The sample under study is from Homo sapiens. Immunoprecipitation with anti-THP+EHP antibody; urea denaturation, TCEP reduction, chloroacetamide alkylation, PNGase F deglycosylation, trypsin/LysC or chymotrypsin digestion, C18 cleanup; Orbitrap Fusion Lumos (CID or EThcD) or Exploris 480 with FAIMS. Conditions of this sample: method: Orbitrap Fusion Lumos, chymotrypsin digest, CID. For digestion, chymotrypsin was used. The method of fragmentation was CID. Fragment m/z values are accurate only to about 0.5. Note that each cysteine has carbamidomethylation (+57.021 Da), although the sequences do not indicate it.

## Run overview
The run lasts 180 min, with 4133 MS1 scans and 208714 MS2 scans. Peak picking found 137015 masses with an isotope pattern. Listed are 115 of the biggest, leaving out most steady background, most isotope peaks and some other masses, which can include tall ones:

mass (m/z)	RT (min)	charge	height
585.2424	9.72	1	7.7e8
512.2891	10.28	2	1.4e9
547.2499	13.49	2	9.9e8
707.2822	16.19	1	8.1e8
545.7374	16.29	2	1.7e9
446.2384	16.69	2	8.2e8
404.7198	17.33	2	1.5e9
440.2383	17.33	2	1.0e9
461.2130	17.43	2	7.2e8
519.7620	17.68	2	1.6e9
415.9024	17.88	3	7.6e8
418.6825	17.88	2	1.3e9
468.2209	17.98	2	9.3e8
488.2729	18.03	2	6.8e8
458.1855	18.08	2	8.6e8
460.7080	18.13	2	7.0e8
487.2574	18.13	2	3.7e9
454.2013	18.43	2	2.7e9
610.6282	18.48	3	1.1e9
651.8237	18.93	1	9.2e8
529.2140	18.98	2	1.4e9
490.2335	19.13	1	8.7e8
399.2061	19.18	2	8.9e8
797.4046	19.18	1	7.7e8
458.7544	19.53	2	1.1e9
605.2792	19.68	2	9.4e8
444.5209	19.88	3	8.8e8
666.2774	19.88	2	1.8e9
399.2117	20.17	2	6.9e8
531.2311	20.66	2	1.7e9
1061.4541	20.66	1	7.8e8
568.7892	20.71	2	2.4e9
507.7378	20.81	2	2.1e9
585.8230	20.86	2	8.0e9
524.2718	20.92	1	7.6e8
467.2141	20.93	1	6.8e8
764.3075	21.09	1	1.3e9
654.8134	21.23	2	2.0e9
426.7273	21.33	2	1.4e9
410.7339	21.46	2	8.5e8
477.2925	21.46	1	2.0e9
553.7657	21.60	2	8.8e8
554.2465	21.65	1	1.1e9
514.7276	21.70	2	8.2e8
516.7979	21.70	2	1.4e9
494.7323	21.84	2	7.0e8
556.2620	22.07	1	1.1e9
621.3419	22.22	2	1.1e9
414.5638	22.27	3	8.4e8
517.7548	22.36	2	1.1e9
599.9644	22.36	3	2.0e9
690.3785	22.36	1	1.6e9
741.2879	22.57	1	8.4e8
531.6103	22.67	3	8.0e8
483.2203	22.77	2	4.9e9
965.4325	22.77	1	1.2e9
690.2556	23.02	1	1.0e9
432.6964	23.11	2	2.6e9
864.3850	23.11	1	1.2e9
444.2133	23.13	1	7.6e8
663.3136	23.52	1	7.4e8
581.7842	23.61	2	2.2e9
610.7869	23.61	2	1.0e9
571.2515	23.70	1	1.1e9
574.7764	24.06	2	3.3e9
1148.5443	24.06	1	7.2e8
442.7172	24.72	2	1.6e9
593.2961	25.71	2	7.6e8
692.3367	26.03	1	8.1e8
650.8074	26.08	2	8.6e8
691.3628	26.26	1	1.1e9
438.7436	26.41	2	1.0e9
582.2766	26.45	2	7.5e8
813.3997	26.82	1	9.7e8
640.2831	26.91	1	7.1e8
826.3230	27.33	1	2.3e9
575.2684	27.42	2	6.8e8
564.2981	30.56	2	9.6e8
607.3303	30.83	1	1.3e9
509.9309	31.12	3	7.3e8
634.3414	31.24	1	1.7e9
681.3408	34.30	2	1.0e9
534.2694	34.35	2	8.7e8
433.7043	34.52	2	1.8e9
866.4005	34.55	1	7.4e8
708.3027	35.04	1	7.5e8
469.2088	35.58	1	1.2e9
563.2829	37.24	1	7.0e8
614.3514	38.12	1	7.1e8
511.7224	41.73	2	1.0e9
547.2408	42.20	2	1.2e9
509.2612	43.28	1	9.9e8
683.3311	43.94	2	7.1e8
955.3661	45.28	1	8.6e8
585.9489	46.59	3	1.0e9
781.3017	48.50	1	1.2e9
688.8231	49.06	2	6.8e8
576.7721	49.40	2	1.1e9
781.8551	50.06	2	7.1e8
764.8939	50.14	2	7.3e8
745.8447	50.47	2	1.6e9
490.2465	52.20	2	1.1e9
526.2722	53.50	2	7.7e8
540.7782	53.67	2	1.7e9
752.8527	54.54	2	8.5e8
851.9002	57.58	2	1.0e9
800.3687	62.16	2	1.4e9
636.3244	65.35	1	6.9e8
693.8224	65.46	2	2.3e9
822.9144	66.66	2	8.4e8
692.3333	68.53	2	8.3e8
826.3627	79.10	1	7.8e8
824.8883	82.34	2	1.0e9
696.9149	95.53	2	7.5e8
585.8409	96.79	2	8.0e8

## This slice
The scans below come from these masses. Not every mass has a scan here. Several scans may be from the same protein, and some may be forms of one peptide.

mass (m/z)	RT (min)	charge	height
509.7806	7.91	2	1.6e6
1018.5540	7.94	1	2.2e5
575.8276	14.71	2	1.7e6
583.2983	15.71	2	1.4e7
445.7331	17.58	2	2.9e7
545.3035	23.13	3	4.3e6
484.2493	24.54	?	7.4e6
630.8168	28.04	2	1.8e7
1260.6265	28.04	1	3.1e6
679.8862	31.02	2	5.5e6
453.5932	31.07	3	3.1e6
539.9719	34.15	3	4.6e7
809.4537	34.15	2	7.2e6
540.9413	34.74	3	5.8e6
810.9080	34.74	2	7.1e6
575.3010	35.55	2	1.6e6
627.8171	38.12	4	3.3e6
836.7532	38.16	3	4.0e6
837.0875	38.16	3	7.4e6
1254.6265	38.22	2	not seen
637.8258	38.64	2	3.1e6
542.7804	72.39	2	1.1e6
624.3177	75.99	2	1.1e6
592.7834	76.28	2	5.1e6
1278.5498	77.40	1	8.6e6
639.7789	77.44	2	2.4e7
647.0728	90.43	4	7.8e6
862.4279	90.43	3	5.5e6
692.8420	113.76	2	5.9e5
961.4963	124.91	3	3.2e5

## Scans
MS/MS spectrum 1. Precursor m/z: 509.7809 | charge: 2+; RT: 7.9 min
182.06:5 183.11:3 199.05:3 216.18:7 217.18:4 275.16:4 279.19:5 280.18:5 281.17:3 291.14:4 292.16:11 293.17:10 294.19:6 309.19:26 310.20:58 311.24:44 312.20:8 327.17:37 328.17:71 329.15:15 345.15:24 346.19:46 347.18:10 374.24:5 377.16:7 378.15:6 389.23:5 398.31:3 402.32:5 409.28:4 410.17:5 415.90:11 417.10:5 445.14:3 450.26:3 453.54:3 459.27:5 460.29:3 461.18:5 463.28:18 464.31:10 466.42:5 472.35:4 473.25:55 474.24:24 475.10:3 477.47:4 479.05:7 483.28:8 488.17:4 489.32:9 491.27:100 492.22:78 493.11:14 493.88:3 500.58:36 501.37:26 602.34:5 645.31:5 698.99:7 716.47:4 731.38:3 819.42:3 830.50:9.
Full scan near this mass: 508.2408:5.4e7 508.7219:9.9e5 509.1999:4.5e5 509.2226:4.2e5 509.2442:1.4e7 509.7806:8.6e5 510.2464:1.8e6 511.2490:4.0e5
Peptide call: TSNNIDVKK [0.90]
Source protein: Apolipoprotein D (APOD, P05090)
Peaks accounted for: 374.24 is y3+ | 415.90 is y7++ | 472.35 is y4-NH3+ | 489.32 is y4+ | 500.58 is p-H2O++ | 602.34 is y5+ | 645.31 is b6+ | 716.47 is y6+ | 830.50 is y7+

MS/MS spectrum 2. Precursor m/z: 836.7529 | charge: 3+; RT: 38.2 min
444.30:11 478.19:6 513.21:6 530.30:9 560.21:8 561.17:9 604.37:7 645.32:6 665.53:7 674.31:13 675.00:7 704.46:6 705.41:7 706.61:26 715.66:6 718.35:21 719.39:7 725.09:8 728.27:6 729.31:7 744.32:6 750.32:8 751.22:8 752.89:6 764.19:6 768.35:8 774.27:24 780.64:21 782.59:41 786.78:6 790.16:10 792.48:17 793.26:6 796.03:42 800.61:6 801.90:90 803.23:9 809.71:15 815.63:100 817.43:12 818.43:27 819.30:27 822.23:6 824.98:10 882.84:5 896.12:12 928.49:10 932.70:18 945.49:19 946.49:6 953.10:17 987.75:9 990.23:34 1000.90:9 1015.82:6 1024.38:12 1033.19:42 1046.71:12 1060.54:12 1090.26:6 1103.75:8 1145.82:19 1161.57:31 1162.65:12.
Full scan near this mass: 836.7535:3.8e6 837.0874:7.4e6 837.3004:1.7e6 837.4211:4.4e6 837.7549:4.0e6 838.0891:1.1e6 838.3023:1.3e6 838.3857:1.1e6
Peptide call: TSNNIDVKKM(+15.99)TVTDQVNCPKLS [0.99]
Source protein: Apolipoprotein D (APOD, P05090)
Peaks accounted for: 444.30 is y4+ | 513.21 is b5-NH3+ | 530.30 is b5+ | 604.37 is y5+ | 645.32 is b6+ | 674.31 is b12++ | 718.35 is y6+ | 719.39 is y6+ isotope | 725.09 is b13++ | 744.32 is b7+ | 782.59 is b14++ | 801.90 is b21+++ | 803.23 is y21+++ | 817.43 is y7+ | 896.12 is b16++ | 928.49 is y8-NH3+ | 932.70 is y16++ | 945.49 is y8+ | 946.49 is y8+ isotope | 953.10 is b17++ | 990.23 is y17++ | 1033.19 is b18++ | 1046.71 is y18++ | 1060.54 is y9+ | 1103.75 is y19++ | 1145.82 is b20++ | 1161.57 is y10+ | 1162.65 is y10+ isotope

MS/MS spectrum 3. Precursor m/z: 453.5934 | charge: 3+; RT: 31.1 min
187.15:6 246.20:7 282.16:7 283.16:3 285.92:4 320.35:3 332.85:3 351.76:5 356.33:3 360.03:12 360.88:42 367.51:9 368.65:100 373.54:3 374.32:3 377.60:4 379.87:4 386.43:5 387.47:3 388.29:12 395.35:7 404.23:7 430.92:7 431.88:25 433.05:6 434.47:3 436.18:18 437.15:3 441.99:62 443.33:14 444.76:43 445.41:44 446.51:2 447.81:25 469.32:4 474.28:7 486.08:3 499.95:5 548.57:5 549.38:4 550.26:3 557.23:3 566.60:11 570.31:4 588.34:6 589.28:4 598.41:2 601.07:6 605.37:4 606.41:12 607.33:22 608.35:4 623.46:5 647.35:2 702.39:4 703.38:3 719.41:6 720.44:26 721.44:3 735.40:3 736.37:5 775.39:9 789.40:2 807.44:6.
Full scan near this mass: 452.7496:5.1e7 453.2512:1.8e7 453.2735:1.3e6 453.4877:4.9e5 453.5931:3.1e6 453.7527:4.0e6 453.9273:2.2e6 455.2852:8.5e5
Peptide call: KNILTSNNIDVK [0.99]
Source protein: Apolipoprotein D (APOD, P05090)
Peaks accounted for: 246.20 is y2+ | 356.33 is b3+ | 360.88 is y3+ | 443.33 is b8++ | 445.41 is y8++ | 447.81 is p-H2O+++ | 469.32 is b4+ | 474.28 is y4+ | 588.34 is y5+ | 702.39 is y6+ | 789.40 is y7+

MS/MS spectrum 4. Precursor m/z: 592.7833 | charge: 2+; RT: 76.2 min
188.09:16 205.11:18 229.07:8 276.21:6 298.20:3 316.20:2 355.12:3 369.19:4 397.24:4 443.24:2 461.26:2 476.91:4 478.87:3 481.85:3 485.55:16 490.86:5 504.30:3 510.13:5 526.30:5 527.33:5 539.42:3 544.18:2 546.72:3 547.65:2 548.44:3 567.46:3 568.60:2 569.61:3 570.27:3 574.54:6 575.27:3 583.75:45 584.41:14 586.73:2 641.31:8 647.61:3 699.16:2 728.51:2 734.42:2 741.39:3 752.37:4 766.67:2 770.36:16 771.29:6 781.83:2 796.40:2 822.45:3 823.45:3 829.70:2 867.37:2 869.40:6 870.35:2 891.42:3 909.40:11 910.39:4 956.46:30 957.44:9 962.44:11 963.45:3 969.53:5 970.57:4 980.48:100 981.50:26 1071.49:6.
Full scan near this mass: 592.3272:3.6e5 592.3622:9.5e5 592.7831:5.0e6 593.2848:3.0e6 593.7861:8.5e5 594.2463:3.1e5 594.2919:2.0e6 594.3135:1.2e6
Peptide call: IDSVEDHLAW [0.99]
Source protein: Peroxiredoxin-6 (PRDX6, P30041)
Peaks accounted for: 188.09 is y1-NH3+ | 205.11 is y1+ | 229.07 is b2+ | 276.21 is y2+ | 298.20 is b3-H2O+ | 316.20 is b3+ | 397.24 is b4-H2O+ | 544.18 is b5+ | 583.75 is p-H2O++ | 752.37 is y6-H2O+ | 770.36 is y6+ | 771.29 is y6+ isotope | 796.40 is b7+ | 869.40 is y7+ | 870.35 is y7+ isotope | 891.42 is b8-H2O+ | 909.40 is b8+ | 910.39 is b8+ isotope | 956.46 is y8+ | 957.44 is y8+ isotope | 962.44 is b9-H2O+ | 963.45 is b9-H2O+ isotope | 980.48 is b9+ | 981.50 is b9+ isotope | 1071.49 is y9+

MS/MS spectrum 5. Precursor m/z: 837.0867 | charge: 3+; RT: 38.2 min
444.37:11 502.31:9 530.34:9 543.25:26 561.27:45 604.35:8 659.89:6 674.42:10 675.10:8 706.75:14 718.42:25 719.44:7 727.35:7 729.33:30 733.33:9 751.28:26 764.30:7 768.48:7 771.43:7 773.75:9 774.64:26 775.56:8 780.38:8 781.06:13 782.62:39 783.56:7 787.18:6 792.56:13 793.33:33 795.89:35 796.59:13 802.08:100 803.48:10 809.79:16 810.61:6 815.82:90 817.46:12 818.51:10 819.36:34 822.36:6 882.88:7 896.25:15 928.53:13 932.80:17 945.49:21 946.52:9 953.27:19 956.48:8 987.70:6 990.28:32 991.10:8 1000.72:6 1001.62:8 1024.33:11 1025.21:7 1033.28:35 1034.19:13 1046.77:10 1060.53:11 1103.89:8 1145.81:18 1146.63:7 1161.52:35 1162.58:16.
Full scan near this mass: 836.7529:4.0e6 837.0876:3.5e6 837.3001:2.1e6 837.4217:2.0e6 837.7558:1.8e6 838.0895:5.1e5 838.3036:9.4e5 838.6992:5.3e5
Peptide call: TSNNIDVKKM(+15.99)TVTDQVNCPKLS selected as M+1 [0.98]
Source protein: Apolipoprotein D (APOD, P05090)
Peaks accounted for: 444.37 is y4+ | 502.31 is a5+ | 530.34 is b5+ | 604.35 is y5+ | 674.42 is b12++ | 718.42 is y6+ | 719.44 is y6+ isotope | 727.35 is b7-NH3+ | 782.62 is b14++ | 802.08 is b21+++ | 817.46 is y7+ | 819.36 is y14++ | 882.88 is y15++ | 896.25 is b16++ | 928.53 is y8-NH3+ | 932.80 is y16++ | 945.49 is y8+ | 946.52 is y8+ isotope | 953.27 is b17++ | 990.28 is y17++ | 1000.72 is b9+ | 1033.28 is b18++ | 1046.77 is y18++ | 1060.53 is y9+ | 1103.89 is y19++ | 1145.81 is b20++ | 1161.52 is y10+ | 1162.58 is y10+ isotope

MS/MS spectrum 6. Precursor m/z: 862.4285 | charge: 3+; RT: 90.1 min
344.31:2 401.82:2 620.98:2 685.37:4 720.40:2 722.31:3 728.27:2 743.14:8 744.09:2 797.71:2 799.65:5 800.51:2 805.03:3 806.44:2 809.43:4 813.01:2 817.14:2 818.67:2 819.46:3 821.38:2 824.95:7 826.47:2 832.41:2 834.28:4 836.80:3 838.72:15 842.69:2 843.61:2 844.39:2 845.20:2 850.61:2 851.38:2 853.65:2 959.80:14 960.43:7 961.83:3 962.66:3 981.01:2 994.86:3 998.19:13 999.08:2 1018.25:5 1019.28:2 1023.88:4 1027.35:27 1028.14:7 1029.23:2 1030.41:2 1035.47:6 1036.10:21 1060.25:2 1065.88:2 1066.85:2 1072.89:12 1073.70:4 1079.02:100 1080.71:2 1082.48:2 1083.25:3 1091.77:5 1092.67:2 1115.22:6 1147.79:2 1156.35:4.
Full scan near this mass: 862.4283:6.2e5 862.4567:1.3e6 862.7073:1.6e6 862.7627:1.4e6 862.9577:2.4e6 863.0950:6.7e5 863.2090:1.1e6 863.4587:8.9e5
Peptide call: NCEEPTEKLPFPIIDDRNREL [0.99]
Source protein: Peroxiredoxin-6 (PRDX6, P30041)
Peaks accounted for: 743.14 is y12++ | 799.65 is y13++ | 1027.35 is y17++ | 1091.77 is y18++ | 1156.35 is y19++

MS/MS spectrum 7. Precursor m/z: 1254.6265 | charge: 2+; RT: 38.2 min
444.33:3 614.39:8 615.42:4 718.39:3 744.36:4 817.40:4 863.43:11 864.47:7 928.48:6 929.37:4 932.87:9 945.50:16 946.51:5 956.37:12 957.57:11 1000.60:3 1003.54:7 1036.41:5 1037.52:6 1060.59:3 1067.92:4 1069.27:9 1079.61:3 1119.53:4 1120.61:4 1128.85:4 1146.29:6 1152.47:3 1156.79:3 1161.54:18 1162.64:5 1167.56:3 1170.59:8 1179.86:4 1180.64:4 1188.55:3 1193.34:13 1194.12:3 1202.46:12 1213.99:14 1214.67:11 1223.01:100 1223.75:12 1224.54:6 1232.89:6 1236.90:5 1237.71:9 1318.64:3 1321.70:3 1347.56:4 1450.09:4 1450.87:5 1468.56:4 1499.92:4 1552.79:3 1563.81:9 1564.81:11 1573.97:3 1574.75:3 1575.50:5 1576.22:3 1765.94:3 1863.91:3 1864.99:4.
Same neutral mass as scan 2, in a different charge state and at about the same time. Recurring here: that scan's b7+, y4+, y6+, y7+, y8+, y9+, y10+ and y16++.
Peptide call: TSNNIDVKKM(+15.99)TVTDQVNCPKLS [0.90]
Source protein: Apolipoprotein D (APOD, P05090)
Peaks accounted for: 444.33 is y4+ | 718.39 is y6+ | 744.36 is b7+ | 817.40 is y7+ | 928.48 is y8-NH3+ | 929.37 is y8-NH3+ isotope | 932.87 is y16++ | 945.50 is y8+ | 946.51 is y8+ isotope | 1000.60 is b9+ | 1060.59 is y9+ | 1119.53 is a10+ | 1161.54 is y10+ | 1162.64 is y10+ isotope | 1193.34 is b21-H2O++ | 1202.46 is b21++ | 1347.56 is b12+ | 1563.81 is b14+ | 1564.81 is b14+ isotope | 1863.91 is y16+ | 1864.99 is y16+ isotope

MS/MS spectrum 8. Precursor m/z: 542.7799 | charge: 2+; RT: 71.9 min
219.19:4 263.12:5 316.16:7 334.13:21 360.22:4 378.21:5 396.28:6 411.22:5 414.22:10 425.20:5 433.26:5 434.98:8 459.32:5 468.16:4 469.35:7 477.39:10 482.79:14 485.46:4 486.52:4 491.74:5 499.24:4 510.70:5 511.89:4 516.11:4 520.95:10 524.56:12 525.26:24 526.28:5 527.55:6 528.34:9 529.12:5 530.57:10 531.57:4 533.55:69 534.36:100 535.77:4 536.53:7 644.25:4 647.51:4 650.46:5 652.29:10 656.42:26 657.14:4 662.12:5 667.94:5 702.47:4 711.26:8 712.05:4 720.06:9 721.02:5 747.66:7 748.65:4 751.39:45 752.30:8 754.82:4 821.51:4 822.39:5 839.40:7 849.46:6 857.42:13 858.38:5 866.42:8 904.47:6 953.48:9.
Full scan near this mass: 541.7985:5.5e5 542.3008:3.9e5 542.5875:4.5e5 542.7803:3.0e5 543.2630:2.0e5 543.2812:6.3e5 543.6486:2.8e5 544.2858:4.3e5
Peptide call: NLPPETVDSL [0.99]
Source protein: Apolipoprotein D (APOD, P05090)
Peaks accounted for: 219.19 is y2+ | 316.16 is y3-H2O+ | 334.13 is y3+ | 433.26 is y4+ | 533.55 is p-H2O++ | 652.29 is b6+ | 751.39 is b7+ | 752.30 is b7+ isotope | 839.40 is y8-H2O+ | 849.46 is b8-NH3+ | 857.42 is y8+ | 858.38 is y8+ isotope | 866.42 is b8+ | 953.48 is b9+

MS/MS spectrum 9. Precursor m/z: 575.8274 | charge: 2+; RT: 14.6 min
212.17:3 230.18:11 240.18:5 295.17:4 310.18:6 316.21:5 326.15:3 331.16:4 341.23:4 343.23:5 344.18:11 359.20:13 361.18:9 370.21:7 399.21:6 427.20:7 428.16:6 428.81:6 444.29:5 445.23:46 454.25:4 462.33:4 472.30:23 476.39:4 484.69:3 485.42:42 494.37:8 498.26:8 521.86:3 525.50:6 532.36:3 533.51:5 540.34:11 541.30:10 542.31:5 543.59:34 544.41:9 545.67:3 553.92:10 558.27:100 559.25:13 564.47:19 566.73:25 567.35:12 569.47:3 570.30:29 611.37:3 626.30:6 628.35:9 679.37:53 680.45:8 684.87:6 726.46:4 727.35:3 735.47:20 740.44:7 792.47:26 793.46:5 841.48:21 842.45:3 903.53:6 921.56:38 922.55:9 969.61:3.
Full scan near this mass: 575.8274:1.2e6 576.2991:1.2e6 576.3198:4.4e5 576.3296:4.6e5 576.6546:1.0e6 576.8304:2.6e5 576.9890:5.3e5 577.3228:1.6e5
Peptide call: TKELPSGKKY [0.99]
Source protein: Peroxiredoxin-6 (PRDX6, P30041)
Peaks accounted for: 212.17 is b2-H2O+ | 230.18 is b2+ | 310.18 is y2+ | 331.16 is a3+ | 341.23 is b3-H2O+ | 359.20 is b3+ | 444.29 is a4+ | 454.25 is b4-H2O+ | 472.30 is b4+ | 485.42 is b9++ | 566.73 is p-H2O++ | 569.47 is b5+ | 628.35 is a6+ | 679.37 is y6+ | 680.45 is y6+ isotope | 792.47 is y7+ | 793.46 is y7+ isotope | 841.48 is b8+ | 842.45 is b8+ isotope | 903.53 is y8-H2O+ | 921.56 is y8+ | 922.55 is y8+ isotope | 969.61 is b9+

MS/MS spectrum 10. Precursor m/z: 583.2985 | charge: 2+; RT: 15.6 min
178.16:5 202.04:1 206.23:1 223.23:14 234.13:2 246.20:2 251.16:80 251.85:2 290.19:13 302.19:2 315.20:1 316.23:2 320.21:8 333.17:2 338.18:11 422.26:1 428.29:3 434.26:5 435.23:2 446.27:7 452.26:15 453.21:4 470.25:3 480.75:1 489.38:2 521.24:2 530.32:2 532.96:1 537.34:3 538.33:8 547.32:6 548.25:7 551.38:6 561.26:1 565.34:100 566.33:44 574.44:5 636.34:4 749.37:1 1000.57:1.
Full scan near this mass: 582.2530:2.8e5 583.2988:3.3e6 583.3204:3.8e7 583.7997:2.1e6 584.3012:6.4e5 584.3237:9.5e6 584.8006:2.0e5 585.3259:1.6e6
Peptide call: TSNNIDVKKM(+15.99) [0.90]
Source protein: Apolipoprotein D (APOD, P05090)
Peaks accounted for: 422.26 is y3+ | 574.44 is p-H2O++ | 636.34 is y5+ | 1000.57 is b9+

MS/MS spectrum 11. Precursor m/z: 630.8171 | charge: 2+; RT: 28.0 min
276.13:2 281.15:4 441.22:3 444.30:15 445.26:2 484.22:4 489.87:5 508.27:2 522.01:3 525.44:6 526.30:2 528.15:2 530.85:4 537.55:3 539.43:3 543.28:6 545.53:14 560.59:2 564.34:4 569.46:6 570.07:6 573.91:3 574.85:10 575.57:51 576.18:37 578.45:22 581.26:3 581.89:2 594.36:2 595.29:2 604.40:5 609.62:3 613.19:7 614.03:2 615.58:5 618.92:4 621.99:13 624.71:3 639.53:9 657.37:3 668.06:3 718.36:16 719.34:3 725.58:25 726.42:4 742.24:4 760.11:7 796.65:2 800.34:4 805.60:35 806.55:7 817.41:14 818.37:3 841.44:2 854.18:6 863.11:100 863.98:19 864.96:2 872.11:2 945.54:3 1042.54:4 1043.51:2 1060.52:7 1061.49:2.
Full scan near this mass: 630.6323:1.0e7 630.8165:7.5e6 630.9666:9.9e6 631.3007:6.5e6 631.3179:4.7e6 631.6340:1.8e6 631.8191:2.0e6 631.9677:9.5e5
Compared with scan 2, the neutral mass is about 1247.62 Da lighter. Recurring here: that scan's y5+, y6+, y8+ and y9+.
Peptide call: VTDQVNCPKLS [0.99]
Source protein: Apolipoprotein D (APOD, P05090)
Peaks accounted for: 444.30 is y4+ or b4+ | 530.85 is y9++ | 543.28 is b5+ | 578.45 is b10++ | 581.26 is y10++ | 604.40 is y5+ | 621.99 is p-H2O++ | 657.37 is b6+ | 718.36 is y6+ | 719.34 is y6+ isotope | 817.41 is y7+ or b7+ | 945.54 is y8+ | 1060.52 is y9+ | 1061.49 is y9+ isotope

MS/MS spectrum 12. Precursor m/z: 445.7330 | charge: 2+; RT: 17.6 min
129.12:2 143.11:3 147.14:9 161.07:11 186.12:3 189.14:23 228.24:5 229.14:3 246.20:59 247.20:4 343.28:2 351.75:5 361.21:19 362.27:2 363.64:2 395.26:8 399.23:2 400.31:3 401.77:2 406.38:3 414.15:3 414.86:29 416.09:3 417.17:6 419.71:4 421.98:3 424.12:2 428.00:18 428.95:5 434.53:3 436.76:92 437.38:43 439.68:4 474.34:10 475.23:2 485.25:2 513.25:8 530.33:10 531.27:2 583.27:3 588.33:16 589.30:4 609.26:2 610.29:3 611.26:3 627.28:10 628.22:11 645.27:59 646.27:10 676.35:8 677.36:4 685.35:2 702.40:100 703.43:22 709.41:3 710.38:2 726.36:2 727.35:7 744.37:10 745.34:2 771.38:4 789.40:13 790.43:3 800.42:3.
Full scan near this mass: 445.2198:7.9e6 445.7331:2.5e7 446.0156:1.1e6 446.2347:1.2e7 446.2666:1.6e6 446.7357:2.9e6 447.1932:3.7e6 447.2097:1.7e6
Against scan 1, this peptide measures about 128.10 Da lighter. Recurring here: scan 1's b6+. Moved by the same mass: that scan's y3+ to 246.20 (y2+ here), y4+ to 361.21 (y3+ here), y5+ to 474.34 (y4+ here), y6+ to 588.33 (y5+ here), y7+ to 702.40 (y6+ here).
Peptide call: TSNNIDVK [0.99]
Source protein: Apolipoprotein D (APOD, P05090)
Peaks accounted for: 129.12 is y1-H2O+ | 147.14 is y1+ | 161.07 is a2+ | 189.14 is b2+ | 228.24 is y2-H2O+ | 246.20 is y2+ | 351.75 is y6++ | 361.21 is y3+ | 362.27 is y3+ isotope | 395.26 is y7++ | 399.23 is b4-H2O+ | 417.17 is b4+ | 436.76 is p-H2O++ | 474.34 is y4+ | 475.23 is y4+ isotope | 513.25 is b5-NH3+ | 530.33 is b5+ | 531.27 is b5+ isotope | 588.33 is y5+ | 589.30 is y5+ isotope | 627.28 is b6-H2O+ | 628.22 is b6-NH3+ | 645.27 is b6+ | 646.27 is b6+ isotope | 685.35 is y6-NH3+ | 702.40 is y6+ | 703.43 is y6+ isotope | 726.36 is b7-H2O+ | 727.35 is b7-NH3+ | 744.37 is b7+ | 745.34 is b7+ isotope | 771.38 is y7-H2O+ | 789.40 is y7+ | 790.43 is y7+ isotope

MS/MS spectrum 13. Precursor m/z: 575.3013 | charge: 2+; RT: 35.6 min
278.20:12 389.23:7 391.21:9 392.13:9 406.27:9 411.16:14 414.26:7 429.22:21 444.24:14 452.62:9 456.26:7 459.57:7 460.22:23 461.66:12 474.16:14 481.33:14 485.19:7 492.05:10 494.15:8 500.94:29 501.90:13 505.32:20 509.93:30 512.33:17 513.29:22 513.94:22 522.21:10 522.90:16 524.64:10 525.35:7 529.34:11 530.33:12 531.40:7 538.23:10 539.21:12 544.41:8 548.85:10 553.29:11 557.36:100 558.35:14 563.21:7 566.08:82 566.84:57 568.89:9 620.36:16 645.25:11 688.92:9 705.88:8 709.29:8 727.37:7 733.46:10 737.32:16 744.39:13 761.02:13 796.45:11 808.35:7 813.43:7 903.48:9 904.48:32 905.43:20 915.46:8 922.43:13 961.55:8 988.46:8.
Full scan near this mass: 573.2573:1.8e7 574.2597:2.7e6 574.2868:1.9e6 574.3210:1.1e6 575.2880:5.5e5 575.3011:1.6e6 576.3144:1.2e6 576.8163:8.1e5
Relative to scan 1, this peptide measures about 131.04 Da heavier. Recurring here: scan 1's b6+. Shifted by that mass, divided by the ion's charge: that scan's y3+ to 505.32 (y4+ here), y4+ to 620.36 (y5+ here), y5+ to 733.46 (y6+ here), y7+ to 961.55 (y8+ here), y7++ to 481.33 (y8++ here).
Peptide call: TSNNIDVKKM [0.99]
Source protein: Apolipoprotein D (APOD, P05090)
Peaks accounted for: 278.20 is y2+ | 406.27 is y3+ | 481.33 is y8++ | 505.32 is y4+ | 512.33 is b5-H2O+ | 513.29 is b5-NH3+ | 530.33 is b5+ | 566.08 is p-H2O++ | 620.36 is y5+ | 645.25 is b6+ | 727.37 is b7-NH3+ | 733.46 is y6+ | 744.39 is b7+ | 961.55 is y8+

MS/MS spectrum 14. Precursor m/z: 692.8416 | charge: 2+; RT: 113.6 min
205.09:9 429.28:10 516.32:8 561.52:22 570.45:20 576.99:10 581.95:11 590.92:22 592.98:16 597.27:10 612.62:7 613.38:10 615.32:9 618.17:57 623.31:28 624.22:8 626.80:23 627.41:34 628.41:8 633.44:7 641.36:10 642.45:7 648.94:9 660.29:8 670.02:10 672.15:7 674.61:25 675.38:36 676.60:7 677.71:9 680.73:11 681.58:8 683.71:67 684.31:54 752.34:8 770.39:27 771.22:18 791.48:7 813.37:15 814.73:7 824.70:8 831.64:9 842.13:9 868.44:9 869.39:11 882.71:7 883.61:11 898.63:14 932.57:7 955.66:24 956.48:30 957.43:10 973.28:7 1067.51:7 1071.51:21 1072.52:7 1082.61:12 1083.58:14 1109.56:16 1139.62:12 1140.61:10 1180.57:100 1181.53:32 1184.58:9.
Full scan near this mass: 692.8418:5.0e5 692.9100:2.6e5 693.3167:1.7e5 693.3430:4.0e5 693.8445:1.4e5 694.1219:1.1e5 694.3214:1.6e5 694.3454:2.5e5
Relative to scan 4, this peptide measures about 200.12 Da heavier. The peaks in common include that scan's y1+, y6+, y7+, y8+ and y9+. Shifted by that mass: that scan's b2+ to 429.28 (b4+ here), b3+ to 516.32 (b5+ here), b8+ to 1109.56 (b10+ here), b9+ to 1180.57 (b11+ here).
Peptide call: LSIDSVEDHLAW [0.99]
Source protein: Peroxiredoxin-6 (PRDX6, P30041)
Peaks accounted for: 205.09 is y1+ | 429.28 is b4+ | 516.32 is b5+ | 590.92 is b11++ | 592.98 is y10++ | 597.27 is b6-H2O+ | 615.32 is b6+ | 623.31 is y5-H2O+ | 624.22 is y5-H2O+ isotope | 627.41 is y11-H2O++ | 641.36 is y5+ | 683.71 is p-H2O++ | 752.34 is y6-H2O+ | 770.39 is y6+ | 869.39 is y7+ | 956.48 is y8+ | 957.43 is y8+ isotope | 1071.51 is y9+ | 1072.52 is y9+ isotope | 1109.56 is b10+ | 1180.57 is b11+ | 1181.53 is b11+ isotope | 1184.58 is y10+

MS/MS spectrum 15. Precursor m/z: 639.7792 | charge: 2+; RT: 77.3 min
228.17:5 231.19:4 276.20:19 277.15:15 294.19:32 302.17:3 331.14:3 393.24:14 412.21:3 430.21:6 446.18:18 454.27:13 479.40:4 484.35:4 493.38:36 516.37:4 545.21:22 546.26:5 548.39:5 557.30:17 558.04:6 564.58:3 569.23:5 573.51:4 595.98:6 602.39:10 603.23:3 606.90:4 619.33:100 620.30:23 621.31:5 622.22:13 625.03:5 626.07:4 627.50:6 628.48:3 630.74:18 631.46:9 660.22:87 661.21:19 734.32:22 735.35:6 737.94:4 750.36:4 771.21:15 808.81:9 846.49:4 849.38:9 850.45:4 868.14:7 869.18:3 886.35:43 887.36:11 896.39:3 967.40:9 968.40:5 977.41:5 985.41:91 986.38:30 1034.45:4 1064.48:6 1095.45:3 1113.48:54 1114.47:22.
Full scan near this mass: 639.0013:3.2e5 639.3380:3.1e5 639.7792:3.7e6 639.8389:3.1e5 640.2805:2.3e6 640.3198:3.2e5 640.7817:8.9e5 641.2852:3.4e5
Peptide call: DVSQDDPEVQF [0.99]
Peaks accounted for: 276.20 is y2-H2O+ | 294.19 is y2+ | 302.17 is b3+ | 393.24 is y3+ | 412.21 is b4-H2O+ | 430.21 is b4+ | 545.21 is b5+ | 546.26 is b5+ isotope | 602.39 is y5-NH3+ | 603.23 is y5-NH3+ isotope | 619.33 is y5+ | 620.30 is y5+ isotope | 630.74 is p-H2O++ | 660.22 is b6+ | 661.21 is b6+ isotope | 734.32 is y6+ | 735.35 is y6+ isotope | 849.38 is y7+ | 850.45 is y7+ isotope | 886.35 is b8+ | 887.36 is b8+ isotope | 967.40 is b9-H2O+ | 977.41 is y8+ | 985.41 is b9+ | 986.38 is b9+ isotope | 1064.48 is y9+ | 1095.45 is b10-H2O+ | 1113.48 is b10+ | 1114.47 is b10+ isotope

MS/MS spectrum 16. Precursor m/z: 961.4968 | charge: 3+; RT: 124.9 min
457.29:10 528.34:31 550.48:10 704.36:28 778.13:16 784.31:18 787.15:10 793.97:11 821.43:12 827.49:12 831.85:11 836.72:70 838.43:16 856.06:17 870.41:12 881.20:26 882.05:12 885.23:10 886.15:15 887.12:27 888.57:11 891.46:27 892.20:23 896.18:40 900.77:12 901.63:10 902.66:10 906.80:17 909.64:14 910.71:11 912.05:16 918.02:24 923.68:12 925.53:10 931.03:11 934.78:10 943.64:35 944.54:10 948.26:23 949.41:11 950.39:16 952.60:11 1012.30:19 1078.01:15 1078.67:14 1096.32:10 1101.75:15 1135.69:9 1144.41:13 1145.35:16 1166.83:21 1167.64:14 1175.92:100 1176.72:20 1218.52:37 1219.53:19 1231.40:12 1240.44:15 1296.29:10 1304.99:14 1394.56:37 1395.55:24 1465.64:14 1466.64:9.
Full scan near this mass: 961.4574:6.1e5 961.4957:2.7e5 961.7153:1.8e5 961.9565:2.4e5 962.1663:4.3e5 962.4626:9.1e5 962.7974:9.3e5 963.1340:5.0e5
Relative to scan 6, this peptide measures about 297.20 Da heavier. Moved by the same mass, divided by the ion's charge: that scan's y12++ to 891.46 (y15++ here), y13++ to 948.26 (y16++ here), y17++ to 1175.92 (y20++ here), y18++ to 1240.44 (y21++ here), y19++ to 1304.99 (y22++ here).
Peptide call: NCEEPTEKLPFPIIDDRNRELAIL [0.90]
Source protein: Peroxiredoxin-6 (PRDX6, P30041)
Peaks accounted for: 550.48 is y9++ | 784.31 is y20+++ | 870.41 is y22+++ | 891.46 is y15++ | 923.68 is y23+++ | 948.26 is y16++ | 1012.30 is y17++ | 1175.92 is y20++ | 1218.52 is b20-H2O++ | 1240.44 is y21++ | 1304.99 is y22++

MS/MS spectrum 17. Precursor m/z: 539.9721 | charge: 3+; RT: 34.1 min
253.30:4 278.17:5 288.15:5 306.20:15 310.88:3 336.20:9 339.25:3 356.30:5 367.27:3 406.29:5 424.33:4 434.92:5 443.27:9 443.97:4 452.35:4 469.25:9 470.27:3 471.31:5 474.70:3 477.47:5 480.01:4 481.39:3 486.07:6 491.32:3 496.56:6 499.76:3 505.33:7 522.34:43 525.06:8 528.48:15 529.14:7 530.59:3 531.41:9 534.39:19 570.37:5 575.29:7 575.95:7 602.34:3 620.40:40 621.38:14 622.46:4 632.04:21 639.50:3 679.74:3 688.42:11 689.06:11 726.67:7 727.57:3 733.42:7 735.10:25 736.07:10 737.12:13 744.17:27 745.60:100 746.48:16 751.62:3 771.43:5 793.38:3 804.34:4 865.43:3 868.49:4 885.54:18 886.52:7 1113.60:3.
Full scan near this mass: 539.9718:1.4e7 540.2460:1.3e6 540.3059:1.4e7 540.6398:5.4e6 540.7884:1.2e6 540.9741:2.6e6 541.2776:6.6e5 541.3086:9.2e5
Against scan 3, this peptide measures about 259.14 Da heavier. Shared peaks include scan 3's b3+, b4+ and b8++. Moved by the same mass: scan 3's y2+ to 505.33 (y4+ here), y3+ to 620.40 (y5+ here), y4+ to 733.42 (y6+ here).
Peptide call: KNILTSNNIDVKKM [0.99]
Source protein: Apolipoprotein D (APOD, P05090)
Peaks accounted for: 278.17 is y2+ | 339.25 is b3-NH3+ | 356.30 is b3+ | 406.29 is y3+ | 424.33 is y7++ | 443.27 is b8++ | 452.35 is b4-NH3+ | 469.25 is b4+ | 470.27 is b4+ isotope | 481.39 is y8++ | 505.33 is y4+ | 525.06 is y9++ | 534.39 is p-H2O+++ | 570.37 is b5+ | 602.34 is y5-H2O+ | 620.40 is y5+ | 621.38 is y5+ isotope | 632.04 is y11++ | 639.50 is b6-H2O+ | 688.42 is y12++ | 733.42 is y6+ | 735.10 is b13++ | 745.60 is y13++ | 771.43 is b7+ | 885.54 is b8+ | 886.52 is b8+ isotope | 1113.60 is b10+

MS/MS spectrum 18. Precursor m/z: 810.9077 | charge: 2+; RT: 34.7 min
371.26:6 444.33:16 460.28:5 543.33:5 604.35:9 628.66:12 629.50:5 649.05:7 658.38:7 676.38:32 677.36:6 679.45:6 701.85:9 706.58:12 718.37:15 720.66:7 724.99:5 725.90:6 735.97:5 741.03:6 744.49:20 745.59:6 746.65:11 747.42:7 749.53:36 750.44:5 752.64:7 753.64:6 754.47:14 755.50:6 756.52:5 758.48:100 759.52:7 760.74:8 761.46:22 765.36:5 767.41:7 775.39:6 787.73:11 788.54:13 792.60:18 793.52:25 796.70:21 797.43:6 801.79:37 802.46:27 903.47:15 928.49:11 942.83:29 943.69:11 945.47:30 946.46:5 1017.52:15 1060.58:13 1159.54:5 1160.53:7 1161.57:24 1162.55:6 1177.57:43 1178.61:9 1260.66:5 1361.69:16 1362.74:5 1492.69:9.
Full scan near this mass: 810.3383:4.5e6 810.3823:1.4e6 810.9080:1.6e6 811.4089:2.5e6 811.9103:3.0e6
Relative to scan 11, this peptide measures about 360.18 Da heavier. Recurring here: that scan's y5+, y6+, y8+ and y9+. Moved by the same mass, divided by the ion's charge: scan 11's b5+ to 903.47 (b8+ here), b6+ to 1017.52 (b9+ here), b10++ to 758.48 (b13++ here).
Peptide call: KMTVTDQVNCPKLS [0.99]
Source protein: Apolipoprotein D (APOD, P05090)
Peaks accounted for: 444.33 is y4+ | 460.28 is b4+ | 543.33 is b5-H2O+ | 604.35 is y5+ | 658.38 is b6-H2O+ | 676.38 is b6+ | 677.36 is b6+ isotope | 701.85 is b12++ | 718.37 is y6+ | 749.53 is b13-H2O++ | 758.48 is b13++ | 801.79 is p-H2O++ | 903.47 is b8+ | 928.49 is y8-NH3+ | 945.47 is y8+ | 946.46 is y8+ isotope | 1017.52 is b9+ | 1060.58 is y9+ | 1159.54 is b10-H2O+ | 1160.53 is b10-NH3+ | 1161.57 is y10+ | 1162.55 is y10+ isotope | 1177.57 is b10+ | 1178.61 is b10+ isotope | 1260.66 is y11+ | 1361.69 is y12+ | 1362.74 is y12+ isotope | 1492.69 is y13+

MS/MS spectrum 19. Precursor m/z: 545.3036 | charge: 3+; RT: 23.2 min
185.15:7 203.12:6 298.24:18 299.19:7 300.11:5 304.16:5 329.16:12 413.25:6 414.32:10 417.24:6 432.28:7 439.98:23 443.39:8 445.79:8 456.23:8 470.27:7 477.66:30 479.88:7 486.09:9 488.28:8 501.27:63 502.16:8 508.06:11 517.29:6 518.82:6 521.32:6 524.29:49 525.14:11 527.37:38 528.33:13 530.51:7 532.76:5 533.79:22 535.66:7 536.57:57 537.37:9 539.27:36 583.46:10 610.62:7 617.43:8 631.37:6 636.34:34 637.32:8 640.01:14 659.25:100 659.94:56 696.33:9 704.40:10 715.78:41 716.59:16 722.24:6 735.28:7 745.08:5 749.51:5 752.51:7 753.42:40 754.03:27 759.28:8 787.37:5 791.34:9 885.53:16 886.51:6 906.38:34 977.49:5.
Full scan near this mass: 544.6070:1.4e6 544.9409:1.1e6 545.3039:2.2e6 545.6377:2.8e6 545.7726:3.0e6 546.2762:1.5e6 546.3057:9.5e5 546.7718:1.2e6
Compared with scan 17, this peptide measures about 15.99 Da heavier. The peaks in common include scan 17's b8+ and b8++. Moved by the same mass, divided by the ion's charge: scan 17's y4+ to 521.32, y5+ to 636.34, y6+ to 749.51, y7++ to 432.28, y9++ to 532.76.
Peptide call: KNILTSNNIDVKKM(+15.99) [0.99]
Source protein: Apolipoprotein D (APOD, P05090)
Peaks accounted for: 329.16 is b6++ | 432.28 is y7++ | 443.39 is b8++ | 521.32 is y4+ | 532.76 is y9++ | 539.27 is p-H2O+++ | 583.46 is y10++ | 636.34 is y5+ | 637.32 is y5+ isotope | 640.01 is y11++ | 696.33 is y12++ | 749.51 is y6+ | 753.42 is y13++ | 885.53 is b8+ | 886.51 is b8+ isotope | 977.49 is y8+

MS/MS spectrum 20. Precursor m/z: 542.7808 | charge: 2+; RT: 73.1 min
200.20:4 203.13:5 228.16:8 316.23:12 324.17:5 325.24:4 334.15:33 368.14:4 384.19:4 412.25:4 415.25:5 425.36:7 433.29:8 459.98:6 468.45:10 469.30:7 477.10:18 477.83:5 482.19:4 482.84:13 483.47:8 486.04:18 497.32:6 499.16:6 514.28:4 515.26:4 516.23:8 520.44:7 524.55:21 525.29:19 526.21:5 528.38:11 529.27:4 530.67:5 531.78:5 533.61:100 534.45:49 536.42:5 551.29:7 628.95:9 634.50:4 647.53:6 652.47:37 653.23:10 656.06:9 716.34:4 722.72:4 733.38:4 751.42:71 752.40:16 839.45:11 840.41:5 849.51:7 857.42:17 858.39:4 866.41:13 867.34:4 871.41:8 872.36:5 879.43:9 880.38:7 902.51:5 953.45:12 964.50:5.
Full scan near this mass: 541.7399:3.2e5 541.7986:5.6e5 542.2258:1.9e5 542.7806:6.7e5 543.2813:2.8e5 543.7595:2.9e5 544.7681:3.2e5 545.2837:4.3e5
Same precursor as scan 8. Shared peaks include scan 8's b6+, b7+, b8+, b9+, y3+, y4+ and y8+.
Peptide call: NLPPETVDSL [0.99]
Source protein: Apolipoprotein D (APOD, P05090)
Peaks accounted for: 200.20 is a2+ | 228.16 is b2+ | 316.23 is y3-H2O+ | 325.24 is b3+ | 334.15 is y3+ | 415.25 is y4-H2O+ | 433.29 is y4+ | 516.23 is y5-H2O+ | 533.61 is p-H2O++ | 551.29 is b5+ | 652.47 is b6+ | 733.38 is b7-H2O+ | 751.42 is b7+ | 752.40 is b7+ isotope | 839.45 is y8-H2O+ | 840.41 is y8-H2O+ isotope | 857.42 is y8+ | 858.39 is y8+ isotope | 866.41 is b8+ | 867.34 is b8+ isotope | 953.45 is b9+

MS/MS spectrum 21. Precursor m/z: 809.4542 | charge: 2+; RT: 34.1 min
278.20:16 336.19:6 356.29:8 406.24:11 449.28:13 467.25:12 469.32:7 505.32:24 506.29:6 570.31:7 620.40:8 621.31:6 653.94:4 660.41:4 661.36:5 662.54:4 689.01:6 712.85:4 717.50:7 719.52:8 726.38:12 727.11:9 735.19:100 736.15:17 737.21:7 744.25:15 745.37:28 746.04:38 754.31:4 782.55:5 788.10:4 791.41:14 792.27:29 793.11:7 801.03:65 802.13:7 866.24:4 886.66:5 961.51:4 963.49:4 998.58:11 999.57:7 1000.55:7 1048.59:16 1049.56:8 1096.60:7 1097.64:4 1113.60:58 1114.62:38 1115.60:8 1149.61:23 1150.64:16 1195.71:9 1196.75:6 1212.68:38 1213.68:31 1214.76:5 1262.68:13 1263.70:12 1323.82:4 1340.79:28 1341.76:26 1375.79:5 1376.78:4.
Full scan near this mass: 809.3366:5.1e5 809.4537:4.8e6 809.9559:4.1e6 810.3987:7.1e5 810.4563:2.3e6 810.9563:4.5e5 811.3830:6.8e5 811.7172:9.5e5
The same neutral mass as scan 17, in a different charge state and at about the same time. The peaks in common include scan 17's b5+, b10+, b13++, y2+, y3+, y4+, y5+ and y13++.
Peptide call: KNILTSNNIDVKKM [0.99]
Source protein: Apolipoprotein D (APOD, P05090)
Peaks accounted for: 278.20 is y2+ | 356.29 is b3+ | 406.24 is y3+ | 469.32 is b4+ | 505.32 is y4+ | 506.29 is y4+ isotope | 570.31 is b5+ | 620.40 is y5+ | 735.19 is b13++ | 745.37 is y13++ | 961.51 is y8+ | 998.58 is b9+ | 999.57 is b9+ isotope | 1048.59 is y9+ | 1049.56 is y9+ isotope | 1096.60 is b10-NH3+ | 1097.64 is b10-NH3+ isotope | 1113.60 is b10+ | 1114.62 is b10+ isotope | 1149.61 is y10+ | 1150.64 is y10+ isotope | 1195.71 is b11-NH3+ | 1196.75 is b11-NH3+ isotope | 1212.68 is b11+ | 1213.68 is b11+ isotope | 1262.68 is y11+ | 1263.70 is y11+ isotope | 1323.82 is b12-NH3+ | 1340.79 is b12+ | 1341.76 is b12+ isotope | 1375.79 is y12+ | 1376.78 is y12+ isotope

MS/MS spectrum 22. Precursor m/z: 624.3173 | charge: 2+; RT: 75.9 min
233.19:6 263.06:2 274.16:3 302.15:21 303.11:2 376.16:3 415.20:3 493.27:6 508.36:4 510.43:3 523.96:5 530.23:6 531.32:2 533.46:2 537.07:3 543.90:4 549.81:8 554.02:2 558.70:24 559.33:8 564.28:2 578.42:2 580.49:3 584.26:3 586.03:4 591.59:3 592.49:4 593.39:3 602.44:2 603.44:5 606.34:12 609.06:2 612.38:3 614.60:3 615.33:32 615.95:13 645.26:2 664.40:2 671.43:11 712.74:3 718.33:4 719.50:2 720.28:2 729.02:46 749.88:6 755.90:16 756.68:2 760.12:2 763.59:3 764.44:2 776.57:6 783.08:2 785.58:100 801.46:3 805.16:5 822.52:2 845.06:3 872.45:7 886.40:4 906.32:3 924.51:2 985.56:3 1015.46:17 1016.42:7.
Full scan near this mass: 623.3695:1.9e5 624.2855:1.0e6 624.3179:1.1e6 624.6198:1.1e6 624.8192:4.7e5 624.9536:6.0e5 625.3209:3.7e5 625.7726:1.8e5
Peptide call: DFIARDPAETL [0.99]
Source protein: Deaminated glutathione amidase (NIT1, Q86X76)
Peaks accounted for: 233.19 is y2+ | 263.06 is b2+ | 302.15 is b5++ | 376.16 is b3+ | 415.20 is y4-H2O+ | 530.23 is y5+ | 531.32 is y5+ isotope | 549.81 is b10-H2O++ | 558.70 is b10++ | 603.44 is b5+ | 615.33 is p-H2O++ | 645.26 is y6+ | 718.33 is b6+ | 719.50 is b6+ isotope | 801.46 is y7+ | 872.45 is y8+ | 886.40 is b8+ | 985.56 is y9+ | 1015.46 is b9+ | 1016.42 is b9+ isotope

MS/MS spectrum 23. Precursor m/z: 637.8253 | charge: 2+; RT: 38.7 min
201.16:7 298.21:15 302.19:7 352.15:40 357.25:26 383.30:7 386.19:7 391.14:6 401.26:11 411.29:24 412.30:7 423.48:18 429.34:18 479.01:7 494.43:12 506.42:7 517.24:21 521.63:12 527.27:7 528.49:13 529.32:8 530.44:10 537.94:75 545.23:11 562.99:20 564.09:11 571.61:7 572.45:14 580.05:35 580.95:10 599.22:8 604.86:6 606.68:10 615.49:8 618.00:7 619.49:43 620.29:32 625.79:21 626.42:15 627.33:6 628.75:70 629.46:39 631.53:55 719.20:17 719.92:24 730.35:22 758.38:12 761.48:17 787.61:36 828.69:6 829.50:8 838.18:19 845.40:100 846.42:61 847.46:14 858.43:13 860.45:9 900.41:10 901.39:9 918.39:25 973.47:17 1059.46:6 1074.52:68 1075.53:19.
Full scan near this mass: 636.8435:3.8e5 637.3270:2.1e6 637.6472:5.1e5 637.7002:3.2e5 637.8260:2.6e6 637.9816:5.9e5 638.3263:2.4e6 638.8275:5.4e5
Peptide call: TVTDQVNCPKL [0.99]
Source protein: Apolipoprotein D (APOD, P05090)
Peaks accounted for: 201.16 is b2+ | 302.19 is b3+ | 357.25 is y3+ | 517.24 is y4+ | 527.27 is b5-H2O+ | 537.94 is y9++ | 545.23 is b5+ | 572.45 is b10++ | 628.75 is p-H2O++ | 730.35 is y6+ | 758.38 is b7+ | 858.43 is y7+ | 900.41 is b8-H2O+ | 918.39 is b8+ | 973.47 is y8+ | 1074.52 is y9+ | 1075.53 is y9+ isotope

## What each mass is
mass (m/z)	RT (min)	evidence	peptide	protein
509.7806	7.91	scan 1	TSNNIDVKK	APOD
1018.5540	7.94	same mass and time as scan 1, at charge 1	TSNNIDVKK	APOD
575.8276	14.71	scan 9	TKELPSGKKY	PRDX6
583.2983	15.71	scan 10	TSNNIDVKKM(+15.99)	APOD
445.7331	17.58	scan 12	TSNNIDVK	APOD
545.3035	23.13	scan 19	KNILTSNNIDVKKM(+15.99)	APOD
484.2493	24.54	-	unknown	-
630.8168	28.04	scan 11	VTDQVNCPKLS	APOD
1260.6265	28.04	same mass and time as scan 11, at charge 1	VTDQVNCPKLS	APOD
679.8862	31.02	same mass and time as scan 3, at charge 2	KNILTSNNIDVK	APOD
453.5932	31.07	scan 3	KNILTSNNIDVK	APOD
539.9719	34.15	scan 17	KNILTSNNIDVKKM	APOD
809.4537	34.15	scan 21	KNILTSNNIDVKKM	APOD
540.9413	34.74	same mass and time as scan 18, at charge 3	KMTVTDQVNCPKLS	APOD
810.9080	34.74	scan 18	KMTVTDQVNCPKLS	APOD
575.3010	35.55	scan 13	TSNNIDVKKM	APOD
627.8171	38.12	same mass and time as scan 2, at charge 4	TSNNIDVKKM(+15.99)TVTDQVNCPKLS	APOD
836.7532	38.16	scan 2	TSNNIDVKKM(+15.99)TVTDQVNCPKLS	APOD
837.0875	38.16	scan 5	TSNNIDVKKM(+15.99)TVTDQVNCPKLS selected as M+1	APOD
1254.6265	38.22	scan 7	TSNNIDVKKM(+15.99)TVTDQVNCPKLS	APOD
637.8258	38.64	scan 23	TVTDQVNCPKL	APOD
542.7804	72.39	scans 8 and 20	NLPPETVDSL	APOD
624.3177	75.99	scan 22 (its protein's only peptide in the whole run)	DFIARDPAETL	NIT1 (rests on one peptide)
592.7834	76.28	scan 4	IDSVEDHLAW	PRDX6
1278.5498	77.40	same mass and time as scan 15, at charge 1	DVSQDDPEVQF	-
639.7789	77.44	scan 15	DVSQDDPEVQF	-
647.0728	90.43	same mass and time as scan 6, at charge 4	NCEEPTEKLPFPIIDDRNREL	PRDX6
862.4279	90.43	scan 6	NCEEPTEKLPFPIIDDRNREL	PRDX6
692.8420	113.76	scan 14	LSIDSVEDHLAW	PRDX6
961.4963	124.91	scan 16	NCEEPTEKLPFPIIDDRNRELAIL	PRDX6

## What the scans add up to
- Scans 1, 2, 3, 5, 7, 8, 10, 11, 12, 13, 17, 18, 19, 20, 21 and 23: 10 peptides of Apolipoprotein D (APOD, P05090). These scans cover residues 154-189 of its 189 residues.
- Scans 4, 6, 9, 14 and 16: 5 peptides of Peroxiredoxin-6 (PRDX6, P30041). These scans cover residues 71-82, 90-113 and 208-217 of its 224 residues.